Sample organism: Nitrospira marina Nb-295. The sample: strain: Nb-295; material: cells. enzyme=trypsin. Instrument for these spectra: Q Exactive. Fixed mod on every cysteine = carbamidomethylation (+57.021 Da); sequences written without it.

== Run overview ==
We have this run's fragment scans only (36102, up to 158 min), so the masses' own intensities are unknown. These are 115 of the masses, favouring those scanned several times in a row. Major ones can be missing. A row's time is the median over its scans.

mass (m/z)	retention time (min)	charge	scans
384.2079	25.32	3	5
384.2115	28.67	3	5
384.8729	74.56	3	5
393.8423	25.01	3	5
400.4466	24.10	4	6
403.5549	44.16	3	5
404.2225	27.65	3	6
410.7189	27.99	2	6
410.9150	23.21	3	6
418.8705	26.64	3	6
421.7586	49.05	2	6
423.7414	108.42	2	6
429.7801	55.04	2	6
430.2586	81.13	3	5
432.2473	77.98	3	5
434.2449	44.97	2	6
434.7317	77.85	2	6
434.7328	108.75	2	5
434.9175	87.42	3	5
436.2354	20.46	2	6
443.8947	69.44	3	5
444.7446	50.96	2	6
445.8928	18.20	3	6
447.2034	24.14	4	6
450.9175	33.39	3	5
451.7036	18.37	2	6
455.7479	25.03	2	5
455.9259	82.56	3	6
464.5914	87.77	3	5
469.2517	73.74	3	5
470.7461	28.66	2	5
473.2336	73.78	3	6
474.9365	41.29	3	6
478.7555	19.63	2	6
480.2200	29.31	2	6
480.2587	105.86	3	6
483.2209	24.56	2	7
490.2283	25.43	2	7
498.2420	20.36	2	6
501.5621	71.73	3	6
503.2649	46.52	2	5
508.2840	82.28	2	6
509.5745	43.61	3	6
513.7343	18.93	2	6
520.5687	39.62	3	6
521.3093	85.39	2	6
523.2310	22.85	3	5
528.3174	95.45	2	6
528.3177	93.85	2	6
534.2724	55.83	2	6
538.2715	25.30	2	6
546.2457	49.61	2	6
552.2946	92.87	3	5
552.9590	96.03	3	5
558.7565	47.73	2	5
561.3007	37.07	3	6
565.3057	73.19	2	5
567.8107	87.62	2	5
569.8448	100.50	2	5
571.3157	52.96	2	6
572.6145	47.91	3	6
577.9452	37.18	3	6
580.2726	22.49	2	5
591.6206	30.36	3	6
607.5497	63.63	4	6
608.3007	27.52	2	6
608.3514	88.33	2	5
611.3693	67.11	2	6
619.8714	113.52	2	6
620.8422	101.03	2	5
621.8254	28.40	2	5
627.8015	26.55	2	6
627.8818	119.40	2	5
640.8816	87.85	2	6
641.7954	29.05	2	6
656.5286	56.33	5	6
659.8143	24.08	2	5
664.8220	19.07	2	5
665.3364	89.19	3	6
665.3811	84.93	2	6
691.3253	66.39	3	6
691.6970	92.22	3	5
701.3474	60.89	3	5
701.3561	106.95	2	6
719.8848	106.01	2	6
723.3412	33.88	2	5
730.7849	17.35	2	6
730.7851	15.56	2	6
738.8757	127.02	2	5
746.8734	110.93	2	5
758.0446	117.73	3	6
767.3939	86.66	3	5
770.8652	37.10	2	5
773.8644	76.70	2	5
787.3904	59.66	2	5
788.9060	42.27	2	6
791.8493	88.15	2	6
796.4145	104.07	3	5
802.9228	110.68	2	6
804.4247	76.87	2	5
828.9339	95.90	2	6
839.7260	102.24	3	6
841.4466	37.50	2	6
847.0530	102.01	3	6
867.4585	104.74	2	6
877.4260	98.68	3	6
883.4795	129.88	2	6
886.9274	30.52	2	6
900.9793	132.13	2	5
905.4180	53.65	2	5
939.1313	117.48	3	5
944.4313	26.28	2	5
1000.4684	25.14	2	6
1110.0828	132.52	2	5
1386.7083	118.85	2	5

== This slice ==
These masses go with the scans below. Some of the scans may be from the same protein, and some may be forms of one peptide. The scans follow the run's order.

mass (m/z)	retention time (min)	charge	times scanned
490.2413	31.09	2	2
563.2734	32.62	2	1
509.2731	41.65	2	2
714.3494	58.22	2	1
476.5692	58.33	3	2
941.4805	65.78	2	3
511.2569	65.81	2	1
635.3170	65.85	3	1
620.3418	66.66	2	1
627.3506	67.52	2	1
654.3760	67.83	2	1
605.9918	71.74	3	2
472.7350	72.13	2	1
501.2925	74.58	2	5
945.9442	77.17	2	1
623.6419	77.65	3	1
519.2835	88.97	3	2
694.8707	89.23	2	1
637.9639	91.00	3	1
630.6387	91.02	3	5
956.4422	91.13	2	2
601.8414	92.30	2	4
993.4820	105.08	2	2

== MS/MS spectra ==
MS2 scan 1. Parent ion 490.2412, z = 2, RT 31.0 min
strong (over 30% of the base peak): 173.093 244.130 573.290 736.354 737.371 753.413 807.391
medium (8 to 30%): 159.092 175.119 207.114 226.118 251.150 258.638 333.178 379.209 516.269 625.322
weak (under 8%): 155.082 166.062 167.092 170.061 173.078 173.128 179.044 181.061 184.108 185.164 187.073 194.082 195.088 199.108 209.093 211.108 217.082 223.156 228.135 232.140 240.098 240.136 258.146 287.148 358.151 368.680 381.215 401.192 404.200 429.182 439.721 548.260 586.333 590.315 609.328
ID: TAAYGHFGR (99%)
From: S-adenosylmethionine synthase (metK, A0ABM8QGP4, Nitrospira defluvii)
Fragment annotation: {"173.093": "b2", "573.290": "y5", "736.354": "y6", "807.391": "y7", "244.130": "b3", "379.209": "y3", "516.269": "y4", "175.119": "y1", "258.638": "y4(2+)", "226.118": "b3-H2O", "358.151": "int(YGH)", "404.200": "y7(2+)", "195.088": "int(GH)", "368.680": "y6(2+)", "287.148": "y5(2+)", "232.140": "y2", "439.721": "y8(2+)", "155.082": "b2-H2O", "167.092": "int(GH-CO)"}

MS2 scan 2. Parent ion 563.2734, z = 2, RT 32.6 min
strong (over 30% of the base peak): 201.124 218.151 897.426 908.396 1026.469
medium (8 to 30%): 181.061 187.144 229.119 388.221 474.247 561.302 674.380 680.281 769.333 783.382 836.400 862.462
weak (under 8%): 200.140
ID: VENDTIVDAK plus a sodium ion in place of a proton (+21.982 Da), site not determined (40%) or none of these (60%)
From: a variant or close relative of Iron-sulfur cluster assembly scaffold protein IscU (iscU, A0ABM8QL31, Nitrospira defluvii), if the peptide is right
Fragment annotation: {"908.396": "b8", "218.151": "y2", "201.124": "a2", "897.426": "y8", "1026.469": "y9", "229.119": "b2", "783.382": "y7", "200.140": "y2-H2O"}

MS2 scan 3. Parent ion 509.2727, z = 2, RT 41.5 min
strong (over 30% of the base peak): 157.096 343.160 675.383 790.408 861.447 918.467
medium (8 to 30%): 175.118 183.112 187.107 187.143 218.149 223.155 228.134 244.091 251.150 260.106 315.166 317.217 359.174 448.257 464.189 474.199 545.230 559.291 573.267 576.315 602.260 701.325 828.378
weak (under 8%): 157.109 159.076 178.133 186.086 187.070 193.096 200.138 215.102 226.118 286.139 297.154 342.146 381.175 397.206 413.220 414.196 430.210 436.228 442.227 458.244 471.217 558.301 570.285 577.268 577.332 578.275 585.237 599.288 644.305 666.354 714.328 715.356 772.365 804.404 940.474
ID: VGAN[Deamidated]VQMVAK (99%)
From: a variant or close relative of UDP-glucose 6-dehydrogenase (rkpK, A0ABM8QUP0, Nitrospira defluvii)
Fragment annotation: {"918.467": "y9", "157.096": "b2", "343.160": "b4", "790.408": "y7", "861.447": "y8", "675.383": "y6", "576.315": "y5", "448.257": "y4", "228.134": "b3", "218.149": "y2", "317.217": "y3", "244.091": "int(GAN[Deamidated])", "359.174": "int(VQM)", "474.199": "int(N[Deamidated]VQM)", "559.291": "y5-NH3", "315.166": "a4", "701.325": "b7", "187.107": "int(N[Deamidated]V-CO)", "260.106": "int(QM)", "215.102": "int(N[Deamidated]V)", "414.196": "int(AN[Deamidated]VQ)", "430.210": "int(QMVA)", "200.138": "a3", "570.285": "b6", "159.076": "int(AN[Deamidated]-CO)", "187.070": "int(AN[Deamidated])", "458.244": "int(VQMV)", "442.227": "b5", "286.139": "int(AN[Deamidated]V)"}

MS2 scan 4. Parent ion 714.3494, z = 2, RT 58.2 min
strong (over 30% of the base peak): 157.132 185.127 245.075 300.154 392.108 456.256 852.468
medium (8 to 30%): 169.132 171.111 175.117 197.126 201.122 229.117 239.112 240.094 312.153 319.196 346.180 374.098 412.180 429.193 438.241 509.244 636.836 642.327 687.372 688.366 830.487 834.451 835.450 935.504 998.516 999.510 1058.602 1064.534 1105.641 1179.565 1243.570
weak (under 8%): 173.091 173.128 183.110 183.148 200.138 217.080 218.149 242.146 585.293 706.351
ID: AIDEM[Oxidation]PLWHTAK (99%)
From: a variant or close relative of Plastocyanin-like domain-containing protein (NITMOv2_4529, A0A0K2GIY6, Nitrospira moscoviensis)
Fragment annotation: {"157.132": "a2", "852.468": "y7", "300.154": "b3", "456.256": "y4", "245.075": "int(DE)", "185.127": "b2", "392.108": "int(DEM[Oxidation])", "1179.565": "y10-CH4SO", "438.241": "y4-H2O", "999.510": "y8", "642.327": "y5", "229.117": "int(ID)", "374.098": "int(DEM[Oxidation]-H2O)", "835.450": "y7-NH3", "201.122": "y2-NH3", "834.451": "y7-H2O", "429.193": "b4", "1243.570": "y10", "319.196": "y3", "239.112": "int(HT)", "935.504": "y8-CH4SO", "217.080": "int(DE-CO)", "200.138": "y2-H2O", "218.149": "y2", "173.091": "int(TA)"}

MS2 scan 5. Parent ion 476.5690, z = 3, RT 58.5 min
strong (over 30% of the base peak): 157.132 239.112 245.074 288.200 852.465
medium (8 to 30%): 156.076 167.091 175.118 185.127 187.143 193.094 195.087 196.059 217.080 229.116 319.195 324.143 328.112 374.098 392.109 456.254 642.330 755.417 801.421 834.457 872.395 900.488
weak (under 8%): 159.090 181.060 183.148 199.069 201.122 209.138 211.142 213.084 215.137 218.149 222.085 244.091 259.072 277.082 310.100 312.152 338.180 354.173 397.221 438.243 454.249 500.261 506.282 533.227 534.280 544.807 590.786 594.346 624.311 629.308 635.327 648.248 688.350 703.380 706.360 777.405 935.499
Same neutral mass as scan 4, at another charge and at about the same time. Shared peaks include that scan's b2, y2, y3, y4, y5 and y7.
ID: AIDEM[Oxidation]PLWHTAK (99%)
From: a variant or close relative of Plastocyanin-like domain-containing protein (NITMOv2_4529, A0A0K2GIY6, Nitrospira moscoviensis)
Fragment annotation: {"157.132": "a2", "852.465": "y7", "456.254": "y4", "392.109": "int(DEM[Oxidation])", "642.330": "y5", "185.127": "b2", "319.195": "y3", "374.098": "int(DEM[Oxidation]-H2O)", "755.417": "y6", "834.457": "y7-H2O", "438.243": "y4-H2O", "201.122": "y2-NH3", "534.280": "int(PLWH)", "218.149": "y2", "500.261": "y8(2+)", "635.327": "int(PLWHT)", "159.090": "W immonium", "935.499": "y8-CH4SO", "706.360": "int(PLWHTA)", "397.221": "int(PLW)"}

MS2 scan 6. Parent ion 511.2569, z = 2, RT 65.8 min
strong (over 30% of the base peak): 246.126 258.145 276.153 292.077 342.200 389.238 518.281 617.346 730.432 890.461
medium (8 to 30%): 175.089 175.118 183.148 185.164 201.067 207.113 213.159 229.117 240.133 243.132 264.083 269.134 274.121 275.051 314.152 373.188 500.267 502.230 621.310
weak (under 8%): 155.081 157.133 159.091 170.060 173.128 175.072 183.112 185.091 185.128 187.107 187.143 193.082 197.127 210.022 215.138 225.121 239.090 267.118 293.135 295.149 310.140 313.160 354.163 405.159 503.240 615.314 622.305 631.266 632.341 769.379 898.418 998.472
ID: MCLVE[Methyl]VEK (45%) or MCLVEVE[Methyl]K (5%) or none of these (50%)
Localization is not certain.
From: NADH-quinone oxidoreductase (nuoG, D8PAX3, Nitrospira defluvii), if the peptide is right
Fragment annotation (top candidate): {"730.432": "y6", "292.077": "b2", "890.461": "y7", "617.346": "y5", "342.200": "int(VE[Methyl]V)", "246.126": "int(CL-CO)", "518.281": "y4", "258.145": "y2-H2O", "276.153": "y2", "213.159": "int(LV)", "274.121": "int(CL)", "264.083": "a2", "373.188": "int(CLV)", "229.117": "int(VE)", "185.164": "int(LV-CO)", "500.267": "y4-H2O", "243.132": "int(VE[Methyl])", "405.159": "b3", "215.138": "int(VE[Methyl]-CO)", "225.121": "int(VE[Methyl]-H2O)"}

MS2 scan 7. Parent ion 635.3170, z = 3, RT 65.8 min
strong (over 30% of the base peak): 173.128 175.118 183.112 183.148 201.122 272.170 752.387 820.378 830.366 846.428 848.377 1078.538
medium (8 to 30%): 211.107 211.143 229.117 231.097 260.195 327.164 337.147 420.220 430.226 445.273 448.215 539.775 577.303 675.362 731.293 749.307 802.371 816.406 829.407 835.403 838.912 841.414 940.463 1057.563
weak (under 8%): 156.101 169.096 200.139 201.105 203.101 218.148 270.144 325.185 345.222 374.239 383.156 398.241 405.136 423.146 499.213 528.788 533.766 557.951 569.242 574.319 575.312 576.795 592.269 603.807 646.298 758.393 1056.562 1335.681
ID: EVGDPATGVPIGNTEANLK with a sodium ion in place of a proton (+21.982 Da) (unlocalised) (90%)
From: Rubrerythrin (rbr, A0A0K2GJA4, Nitrospira moscoviensis)
Fragment annotation: {"201.122": "a2", "846.428": "y8", "830.366": "b9-H2O", "848.377": "b9", "820.378": "a9", "211.107": "b2-H2O", "327.164": "int(PATG)", "749.307": "b8", "445.273": "y4", "675.362": "y6", "229.117": "b2", "829.407": "y8-NH3", "731.293": "b8-H2O", "1057.563": "y10+i", "260.195": "y2", "270.144": "int(PAT)", "1056.562": "y10", "574.319": "y5", "405.136": "b4-H2O", "374.239": "y3", "423.146": "b4", "528.788": "y10(2+)"}

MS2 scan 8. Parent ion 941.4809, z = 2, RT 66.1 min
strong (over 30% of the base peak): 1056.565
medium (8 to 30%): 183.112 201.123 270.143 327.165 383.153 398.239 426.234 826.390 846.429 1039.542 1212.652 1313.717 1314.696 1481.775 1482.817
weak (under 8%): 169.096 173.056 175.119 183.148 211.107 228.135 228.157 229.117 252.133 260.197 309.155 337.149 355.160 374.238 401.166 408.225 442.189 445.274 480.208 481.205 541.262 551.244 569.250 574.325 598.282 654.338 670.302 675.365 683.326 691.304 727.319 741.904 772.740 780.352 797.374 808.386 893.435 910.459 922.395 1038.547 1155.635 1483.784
Relative to scan 7, this peptide measures about 21.98 Da lighter. The peaks in common include scan 7's b2, y2, y3, y4, y5, y6, y8 and y10. Moved by the same mass: that scan's b4 to 401.166, b8 to 727.319, b9 to 826.390.
ID: EVGDPATGVPIGNTEANLK (99%)
From: Rubrerythrin (rbr, A0A0K2GJA4, Nitrospira moscoviensis)
Fragment annotation: {"1056.565": "y10", "1212.652": "y12", "426.234": "int(PATGV)", "846.429": "y8", "826.390": "b9", "327.165": "int(PATG)", "1481.775": "y15", "201.123": "a2", "1313.717": "y13", "383.153": "b4-H2O", "270.143": "int(PAT)", "1039.542": "y10-NH3", "480.208": "b5-H2O", "445.274": "y4", "727.319": "b8", "551.244": "b6-H2O", "211.107": "b2-H2O", "169.096": "int(PA)", "569.250": "b6", "1038.547": "y10-H2O", "1155.635": "y11", "808.386": "b9-H2O", "670.302": "b7", "574.325": "y5", "675.365": "y6", "252.133": "int(PAT-H2O)", "229.117": "b2", "260.197": "y2", "374.238": "y3", "401.166": "b4", "541.262": "a6", "228.135": "int(NL)", "173.056": "int(GD)"}

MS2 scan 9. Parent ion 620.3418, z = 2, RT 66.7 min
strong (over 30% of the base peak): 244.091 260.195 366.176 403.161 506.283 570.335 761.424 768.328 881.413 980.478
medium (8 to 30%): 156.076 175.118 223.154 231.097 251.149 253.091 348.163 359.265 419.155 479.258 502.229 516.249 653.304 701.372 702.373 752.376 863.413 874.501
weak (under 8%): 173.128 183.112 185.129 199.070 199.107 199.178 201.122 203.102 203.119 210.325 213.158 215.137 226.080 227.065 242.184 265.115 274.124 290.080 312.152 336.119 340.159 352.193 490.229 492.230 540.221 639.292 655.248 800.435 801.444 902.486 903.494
ID: LDHICEIVLK (99%)
From: Putative Aldolase, class II (NIDE0966, D8PBW9, Nitrospira defluvii)
Fragment annotation: {"366.176": "b3", "768.328": "b6", "260.195": "y2", "881.413": "b7", "761.424": "y6", "980.478": "b8", "403.161": "int(ICE)", "506.283": "y8(2+)", "874.501": "y7", "479.258": "b4", "502.229": "int(CEIV)", "253.091": "int(DH)", "223.154": "int(HI-CO)", "348.163": "b3-H2O", "251.149": "int(HI)", "359.265": "y3", "516.249": "int(ICEI)", "863.413": "b7-H2O", "290.080": "int(CE)", "639.292": "b5", "242.184": "y2-H2O", "540.221": "int(HICE)", "201.122": "a2", "213.158": "int(IV)"}

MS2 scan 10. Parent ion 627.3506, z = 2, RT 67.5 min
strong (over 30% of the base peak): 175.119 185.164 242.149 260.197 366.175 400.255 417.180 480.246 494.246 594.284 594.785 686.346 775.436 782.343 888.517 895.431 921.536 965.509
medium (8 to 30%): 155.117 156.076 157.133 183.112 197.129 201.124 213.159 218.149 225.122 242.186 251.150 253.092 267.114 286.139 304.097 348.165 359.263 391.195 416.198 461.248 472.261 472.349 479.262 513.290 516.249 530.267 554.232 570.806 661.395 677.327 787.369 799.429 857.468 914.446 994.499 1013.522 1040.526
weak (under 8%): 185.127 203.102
Compared with scan 9, this peptide measures about 14.02 Da heavier. The peaks in common include that scan's b3, b4, y2 and y3. Moved by the same mass: that scan's b6 to 782.343, b7 to 895.431, b8 to 994.499, y6 to 775.436, y7 to 888.517.
ID: LDHICE[Methyl]IVLK (90%)
From: Putative Aldolase, class II (NIDE0966, D8PBW9, Nitrospira defluvii)
Fragment annotation: {"366.175": "b3", "895.431": "b7", "260.197": "y2", "782.343": "b6", "775.436": "y6", "417.180": "int(ICE[Methyl])", "888.517": "y7", "994.499": "b8", "359.263": "y3", "461.248": "b4-H2O", "348.165": "b3-H2O", "513.290": "y8(2+)", "201.124": "a2", "472.349": "y4", "570.806": "y9(2+)", "242.186": "y2-H2O", "479.262": "b4", "516.249": "int(CE[Methyl]IV)"}

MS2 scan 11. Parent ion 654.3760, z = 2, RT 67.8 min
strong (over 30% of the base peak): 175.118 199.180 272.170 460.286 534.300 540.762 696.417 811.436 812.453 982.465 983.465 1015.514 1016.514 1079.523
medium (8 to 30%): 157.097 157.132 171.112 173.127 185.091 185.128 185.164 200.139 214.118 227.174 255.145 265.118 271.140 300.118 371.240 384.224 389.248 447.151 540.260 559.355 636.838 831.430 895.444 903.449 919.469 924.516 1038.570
ID: LGVNIDHVATLR (99%)
From: Pyridoxine 5'-phosphate synthase (pdxJ, A0ABM8QUY0, Nitrospira defluvii)
Fragment annotation: {"811.436": "y7", "696.417": "y6", "175.118": "y1", "460.286": "y4", "831.430": "b8-NH3", "924.516": "y8", "1038.570": "y9", "559.355": "y5", "384.224": "b4", "271.140": "int(GVN)", "171.112": "b2", "389.248": "y3", "371.240": "y3-H2O"}

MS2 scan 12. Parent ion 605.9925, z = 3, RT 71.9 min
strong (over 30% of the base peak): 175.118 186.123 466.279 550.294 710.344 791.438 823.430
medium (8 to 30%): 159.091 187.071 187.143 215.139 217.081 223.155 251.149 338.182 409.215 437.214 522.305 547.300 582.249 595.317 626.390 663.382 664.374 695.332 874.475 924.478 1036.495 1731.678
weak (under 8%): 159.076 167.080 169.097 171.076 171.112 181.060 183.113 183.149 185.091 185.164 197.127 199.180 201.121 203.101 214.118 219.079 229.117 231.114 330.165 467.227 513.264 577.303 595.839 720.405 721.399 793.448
ID: GELHLIGATTLDEYRK (99%)
From: Chaperone protein ClpB (clpB, A0A0K2GCG7, Nitrospira moscoviensis)
Fragment annotation: {"710.344": "y5", "823.430": "y6", "550.294": "b5", "466.279": "y3", "791.438": "b8", "251.149": "int(LH)", "595.317": "y4", "663.382": "b6", "924.478": "y7", "437.214": "b4", "187.143": "int(TL-CO)", "522.305": "a5", "874.475": "b9-H2O", "223.155": "int(LH-CO)", "215.139": "int(TL)", "187.071": "b2", "409.215": "a4", "720.405": "b7", "229.117": "int(LD)", "513.264": "y8(2+)", "330.165": "int(TLD)", "159.076": "a2", "577.303": "y10(2+)", "185.091": "int(TT-H2O)", "171.112": "int(IG)", "203.101": "int(TT)", "197.127": "int(TL-H2O)", "201.121": "int(LD-CO)"}

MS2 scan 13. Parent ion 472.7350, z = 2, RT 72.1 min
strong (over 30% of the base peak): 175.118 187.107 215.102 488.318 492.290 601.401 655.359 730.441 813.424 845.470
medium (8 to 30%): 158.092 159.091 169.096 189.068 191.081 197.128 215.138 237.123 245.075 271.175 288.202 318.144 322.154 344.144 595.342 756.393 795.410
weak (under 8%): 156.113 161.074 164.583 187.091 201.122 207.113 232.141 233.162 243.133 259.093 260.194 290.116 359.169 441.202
ID: MGTYGFLR (99%)
From: NADH:quinone oxidoreductase subunit M (nuoM, A0ABN7KLU5, Nitrospira defluvii)
Fragment annotation: {"813.424": "y7", "492.290": "y4", "175.118": "y1", "655.359": "y5", "795.410": "y7-H2O", "288.202": "y2", "271.175": "y2-NH3", "756.393": "y6", "189.068": "b2", "158.092": "y1-NH3", "161.074": "a2", "290.116": "b3"}

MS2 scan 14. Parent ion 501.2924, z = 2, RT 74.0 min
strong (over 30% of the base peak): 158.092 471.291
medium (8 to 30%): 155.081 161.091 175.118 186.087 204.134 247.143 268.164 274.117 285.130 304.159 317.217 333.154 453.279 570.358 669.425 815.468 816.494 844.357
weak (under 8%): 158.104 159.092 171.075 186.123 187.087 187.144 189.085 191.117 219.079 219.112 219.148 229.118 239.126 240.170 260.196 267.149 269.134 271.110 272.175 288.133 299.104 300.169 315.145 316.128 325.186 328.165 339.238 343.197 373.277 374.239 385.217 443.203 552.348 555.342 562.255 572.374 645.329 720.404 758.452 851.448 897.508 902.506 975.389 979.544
ID: NAFVVPGIGK (99%)
From: Viral histone-like protein (NSPZN2_11574, A0ABM8QVZ9, Nitrospira defluvii)
Fragment annotation: {"471.291": "y5", "158.092": "a2", "570.358": "y6", "333.154": "b3", "186.087": "b2", "204.134": "y2", "247.143": "int(FV)", "669.425": "y7", "268.164": "int(PGI)", "816.494": "y8", "317.217": "y3", "155.081": "int(PG)", "219.148": "int(FV-CO)", "316.128": "b3-NH3", "374.239": "y4", "325.186": "int(PGIG)", "315.145": "b3-H2O", "186.123": "y2-H2O", "191.117": "int(AF-CO)", "219.112": "int(AF)"}

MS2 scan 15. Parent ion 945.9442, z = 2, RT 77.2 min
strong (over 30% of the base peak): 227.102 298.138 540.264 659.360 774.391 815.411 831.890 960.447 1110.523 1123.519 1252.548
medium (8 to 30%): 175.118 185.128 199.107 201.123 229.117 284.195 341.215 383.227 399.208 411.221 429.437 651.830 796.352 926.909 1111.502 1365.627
ID: VEPEAIEYGEN[Deamidated]FISHR (99%)
From: Nitrate oxidoreductase subunit alpha (NSPZN2_180002, A0ABM8RCL4, Nitrospira defluvii)
Fragment annotation: {"298.138": "int(PEA)", "659.360": "y5", "1252.548": "y10", "960.447": "y8", "227.102": "int(EP)", "831.890": "y14(2+)", "1123.519": "y9", "774.391": "y6", "540.264": "int(PEAIE)", "185.128": "int(AI)", "399.208": "y3", "175.118": "y1", "1365.627": "y11", "199.107": "int(EP-CO)", "201.123": "a2", "411.221": "int(PEAI)", "229.117": "b2"}

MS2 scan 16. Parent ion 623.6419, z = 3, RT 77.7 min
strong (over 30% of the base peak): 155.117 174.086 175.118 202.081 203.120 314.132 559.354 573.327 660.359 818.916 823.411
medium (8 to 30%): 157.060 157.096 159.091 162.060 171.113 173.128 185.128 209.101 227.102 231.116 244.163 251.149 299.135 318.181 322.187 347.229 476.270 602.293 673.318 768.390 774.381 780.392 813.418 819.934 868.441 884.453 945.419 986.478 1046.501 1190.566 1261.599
ID: no reliable match

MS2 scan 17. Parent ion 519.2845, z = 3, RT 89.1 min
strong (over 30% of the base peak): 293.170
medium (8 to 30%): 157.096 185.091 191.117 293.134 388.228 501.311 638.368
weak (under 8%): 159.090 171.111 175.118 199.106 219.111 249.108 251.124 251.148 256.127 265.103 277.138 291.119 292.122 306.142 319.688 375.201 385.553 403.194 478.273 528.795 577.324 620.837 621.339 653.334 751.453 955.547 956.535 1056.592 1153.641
ID: FAPSPTGFLHIGGVR (99%)
From: Glutamate--tRNA ligase (gltX, A0A0K2GIC9, Nitrospira moscoviensis)
Fragment annotation: {"388.228": "y4", "191.117": "a2", "638.368": "y6", "501.311": "y5", "577.324": "y11(2+)", "955.547": "y9", "751.453": "y7", "1056.592": "y10", "175.118": "y1", "375.201": "a4", "621.339": "y6-NH3", "528.795": "y10(2+)", "403.194": "b4", "219.111": "b2", "620.837": "y12(2+)", "1153.641": "y11", "653.334": "int(PTGFLH)", "256.127": "int(APS)", "319.688": "y6(2+)", "478.273": "y9(2+)", "306.142": "int(TGF)"}

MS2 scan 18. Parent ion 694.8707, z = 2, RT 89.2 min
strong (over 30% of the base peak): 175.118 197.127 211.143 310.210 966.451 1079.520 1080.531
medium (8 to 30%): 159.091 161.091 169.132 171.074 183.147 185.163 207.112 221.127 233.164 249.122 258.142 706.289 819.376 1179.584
ID: LPVIFICE[Methyl]NNR (85%) or none of these (15%)
From: Pyruvate dehydrogenase E1 component subunit alpha (pdhA, A0ABM8RN97, Nitrospira defluvii)
Fragment annotation: {"310.210": "b3", "197.127": "int(PV)", "175.118": "y1", "211.143": "b2", "1079.520": "y8", "169.132": "int(PV-CO)", "183.147": "a2", "706.289": "y5", "819.376": "y6"}

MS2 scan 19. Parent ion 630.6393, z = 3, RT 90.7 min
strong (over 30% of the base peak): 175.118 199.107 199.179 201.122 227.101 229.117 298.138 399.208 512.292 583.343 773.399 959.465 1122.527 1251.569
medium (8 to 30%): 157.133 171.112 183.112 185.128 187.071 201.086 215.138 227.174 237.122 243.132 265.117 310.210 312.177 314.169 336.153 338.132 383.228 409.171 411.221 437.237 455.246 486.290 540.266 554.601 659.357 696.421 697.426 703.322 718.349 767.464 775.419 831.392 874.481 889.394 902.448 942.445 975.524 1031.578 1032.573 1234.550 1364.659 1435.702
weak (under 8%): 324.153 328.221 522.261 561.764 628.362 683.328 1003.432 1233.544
Against scan 15, the neutral mass is about 0.98 Da lighter. The peaks in common include scan 15's b2, y1, y3 and y5. Moved by the same mass: scan 15's y6 to 773.399, y8 to 959.465, y9 to 1122.527, y10 to 1251.569, y11 to 1364.659.
ID: VEPEAIEYGENFISHR (99%)
From: Nitrate oxidoreductase subunit alpha (NSPZN2_180002, A0ABM8RCL4, Nitrospira defluvii)
Fragment annotation: {"201.122": "a2", "298.138": "int(PEA)", "399.208": "y3", "227.101": "int(EP)", "959.465": "y8", "1251.569": "y10", "199.107": "int(EP-CO)", "1122.527": "y9", "512.292": "y4", "229.117": "b2", "773.399": "y6", "175.118": "y1", "659.357": "y5", "540.266": "int(PEAIE)", "411.221": "int(PEAI)", "1435.702": "y12", "312.177": "y2", "157.133": "int(AI-CO)", "1364.659": "y11", "185.128": "int(AI)", "902.448": "y7", "215.138": "int(IE-CO)", "201.086": "int(EA)", "831.392": "y14(2+)", "703.322": "int(PEAIEY)", "187.071": "int(GE)", "718.349": "y12(2+)", "314.169": "int(EAI)", "243.132": "int(IE)", "1234.550": "y10-NH3", "942.445": "y8-NH3", "554.601": "y14(3+)", "561.764": "y9(2+)"}

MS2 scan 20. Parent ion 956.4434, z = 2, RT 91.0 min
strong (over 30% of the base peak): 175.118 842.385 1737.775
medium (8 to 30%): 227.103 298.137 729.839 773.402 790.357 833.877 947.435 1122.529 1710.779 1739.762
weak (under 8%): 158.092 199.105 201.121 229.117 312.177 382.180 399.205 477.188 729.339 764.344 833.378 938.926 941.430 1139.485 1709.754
ID: VEPEAIEYGENFISHR, carrying a sodium ion in place of a proton (+21.982 Da) at an undetermined site (40%) or none of these (60%)
From: Nitrate oxidoreductase subunit alpha (NSPZN2_180002, A0ABM8RCL4, Nitrospira defluvii), if the peptide is right
Fragment annotation: {"842.385": "y14(2+)", "175.118": "y1", "1737.775": "b15", "947.435": "precursor-H2O(2+)", "833.877": "y14-NH3(2+)", "1122.529": "y9", "773.402": "y6", "790.357": "b7", "227.103": "int(EP)", "312.177": "y2", "201.121": "a2", "477.188": "b4", "1139.485": "b10", "833.378": "y14-H2O(2+)", "399.205": "y3", "382.180": "y3-NH3", "158.092": "y1-NH3", "229.117": "b2"}

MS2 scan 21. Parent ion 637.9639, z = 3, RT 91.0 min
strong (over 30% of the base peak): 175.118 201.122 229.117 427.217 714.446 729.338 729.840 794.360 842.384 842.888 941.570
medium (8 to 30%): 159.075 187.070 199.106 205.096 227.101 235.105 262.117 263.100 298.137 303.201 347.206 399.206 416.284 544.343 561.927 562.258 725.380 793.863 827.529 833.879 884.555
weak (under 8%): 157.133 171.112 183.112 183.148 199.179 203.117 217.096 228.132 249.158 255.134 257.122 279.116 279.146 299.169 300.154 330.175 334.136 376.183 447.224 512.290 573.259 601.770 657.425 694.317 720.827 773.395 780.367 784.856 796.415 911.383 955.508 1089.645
ID: VEPEAIEYGENFISHR, carrying a sodium ion in place of a proton (+21.982 Da) at an undetermined site (40%) or none of these (60%)
From: Nitrate oxidoreductase subunit alpha (NSPZN2_180002, A0ABM8RCL4, Nitrospira defluvii), if the peptide is right
Fragment annotation: {"842.888": "y14(2+)+i", "842.384": "y14(2+)", "201.122": "a2", "175.118": "y1", "729.840": "y12(2+)+i", "729.338": "y12(2+)", "794.360": "y13(2+)+i", "229.117": "b2", "793.863": "y13(2+)", "562.258": "y14(3+)+i", "399.206": "y3", "298.137": "int(PEA)", "833.879": "y14-NH3(2+)", "561.927": "y14(3+)", "720.827": "y12-NH3(2+)", "512.290": "y4", "784.856": "y13-H2O(2+)", "773.395": "y6"}

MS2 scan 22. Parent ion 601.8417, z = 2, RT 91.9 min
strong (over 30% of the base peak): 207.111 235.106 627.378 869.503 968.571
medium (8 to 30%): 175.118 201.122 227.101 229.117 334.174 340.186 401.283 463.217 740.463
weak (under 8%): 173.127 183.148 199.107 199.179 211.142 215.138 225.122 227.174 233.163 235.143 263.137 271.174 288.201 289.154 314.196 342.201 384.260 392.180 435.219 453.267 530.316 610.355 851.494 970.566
ID: no confident match

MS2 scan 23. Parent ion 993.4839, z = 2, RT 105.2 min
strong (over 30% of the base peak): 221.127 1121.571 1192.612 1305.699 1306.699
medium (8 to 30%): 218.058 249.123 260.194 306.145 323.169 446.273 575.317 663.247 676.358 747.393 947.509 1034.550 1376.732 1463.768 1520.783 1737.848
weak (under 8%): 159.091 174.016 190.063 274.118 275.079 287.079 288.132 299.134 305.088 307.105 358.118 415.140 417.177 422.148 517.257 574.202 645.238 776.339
ID: TFGCGSAIASSSLATEWLK (99%)
From: Iron-sulfur cluster assembly scaffold protein IscU (iscU, A0ABM8QL31, Nitrospira defluvii)
Fragment annotation: {"1192.612": "y11", "221.127": "a2", "1121.571": "y10", "1306.699": "y12+i", "1305.699": "y12", "446.273": "y3", "249.123": "b2", "1520.783": "y15", "676.358": "y5", "747.393": "y6", "1376.732": "y13", "663.247": "b7-H2O", "1034.550": "y9", "947.509": "y8", "1737.848": "y17", "306.145": "b3", "1463.768": "y14", "218.058": "int(GC)", "260.194": "y2", "575.317": "y4", "305.088": "int(CGS)", "275.079": "int(GCG)", "776.339": "b8-H2O", "159.091": "W immonium", "287.079": "int(CGS-H2O)", "288.132": "b3-H2O", "190.063": "int(GC-CO)", "422.148": "int(FGCG)", "417.177": "int(TEW)"}

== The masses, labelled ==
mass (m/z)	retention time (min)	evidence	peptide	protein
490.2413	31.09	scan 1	TAAYGHFGR	metK
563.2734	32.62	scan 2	VENDTIVDAK and a sodium ion in place of a proton (+21.982 Da), position not fixed by the fragments (only a guess)	a variant or close relative of iscU, if the peptide is right
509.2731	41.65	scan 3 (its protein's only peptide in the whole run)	VGAN[Deamidated]VQMVAK	a variant or close relative of rkpK (rests on one peptide)
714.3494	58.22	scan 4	AIDEM[Oxidation]PLWHTAK	a variant or close relative of Plastocyanin-like domain-containing protein (A0A0K2GIY6)
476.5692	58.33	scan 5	AIDEM[Oxidation]PLWHTAK	a variant or close relative of Plastocyanin-like domain-containing protein (A0A0K2GIY6)
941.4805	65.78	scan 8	EVGDPATGVPIGNTEANLK	rbr
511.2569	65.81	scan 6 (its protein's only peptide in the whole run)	MCLVE[Methyl]VEK (only a guess)	nuoG, if the peptide is right (rests on one peptide)
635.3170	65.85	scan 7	EVGDPATGVPIGNTEANLK, carrying a sodium ion in place of a proton (+21.982 Da) at an undetermined site	rbr
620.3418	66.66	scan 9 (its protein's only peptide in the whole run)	LDHICEIVLK	Putative Aldolase, class II (D8PBW9) (rests on one peptide)
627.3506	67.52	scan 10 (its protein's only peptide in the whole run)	LDHICE[Methyl]IVLK	Putative Aldolase, class II (D8PBW9) (rests on one peptide)
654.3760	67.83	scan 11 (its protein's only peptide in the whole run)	LGVNIDHVATLR	pdxJ (rests on one peptide)
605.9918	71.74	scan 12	GELHLIGATTLDEYRK	clpB
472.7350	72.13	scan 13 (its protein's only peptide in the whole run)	MGTYGFLR	nuoM (rests on one peptide)
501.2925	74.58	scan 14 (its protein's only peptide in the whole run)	NAFVVPGIGK	Viral histone-like protein (A0ABM8QVZ9) (rests on one peptide)
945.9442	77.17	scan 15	VEPEAIEYGEN[Deamidated]FISHR	Nitrate oxidoreductase subunit alpha (A0ABM8RCL4)
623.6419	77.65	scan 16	no label	-
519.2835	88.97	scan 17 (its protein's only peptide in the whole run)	FAPSPTGFLHIGGVR	gltX (rests on one peptide)
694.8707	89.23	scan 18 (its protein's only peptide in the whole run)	LPVIFICE[Methyl]NNR	pdhA (rests on one peptide)
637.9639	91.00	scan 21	VEPEAIEYGENFISHR with a sodium ion in place of a proton (+21.982 Da) (unlocalised) (only a guess)	Nitrate oxidoreductase subunit alpha (A0ABM8RCL4), if the peptide is right
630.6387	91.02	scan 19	VEPEAIEYGENFISHR	Nitrate oxidoreductase subunit alpha (A0ABM8RCL4)
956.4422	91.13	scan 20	VEPEAIEYGENFISHR with a sodium ion in place of a proton (+21.982 Da) (unlocalised) (only a guess)	Nitrate oxidoreductase subunit alpha (A0ABM8RCL4), if the peptide is right
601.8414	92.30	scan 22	no label	-
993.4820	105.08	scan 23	TFGCGSAIASSSLATEWLK	iscU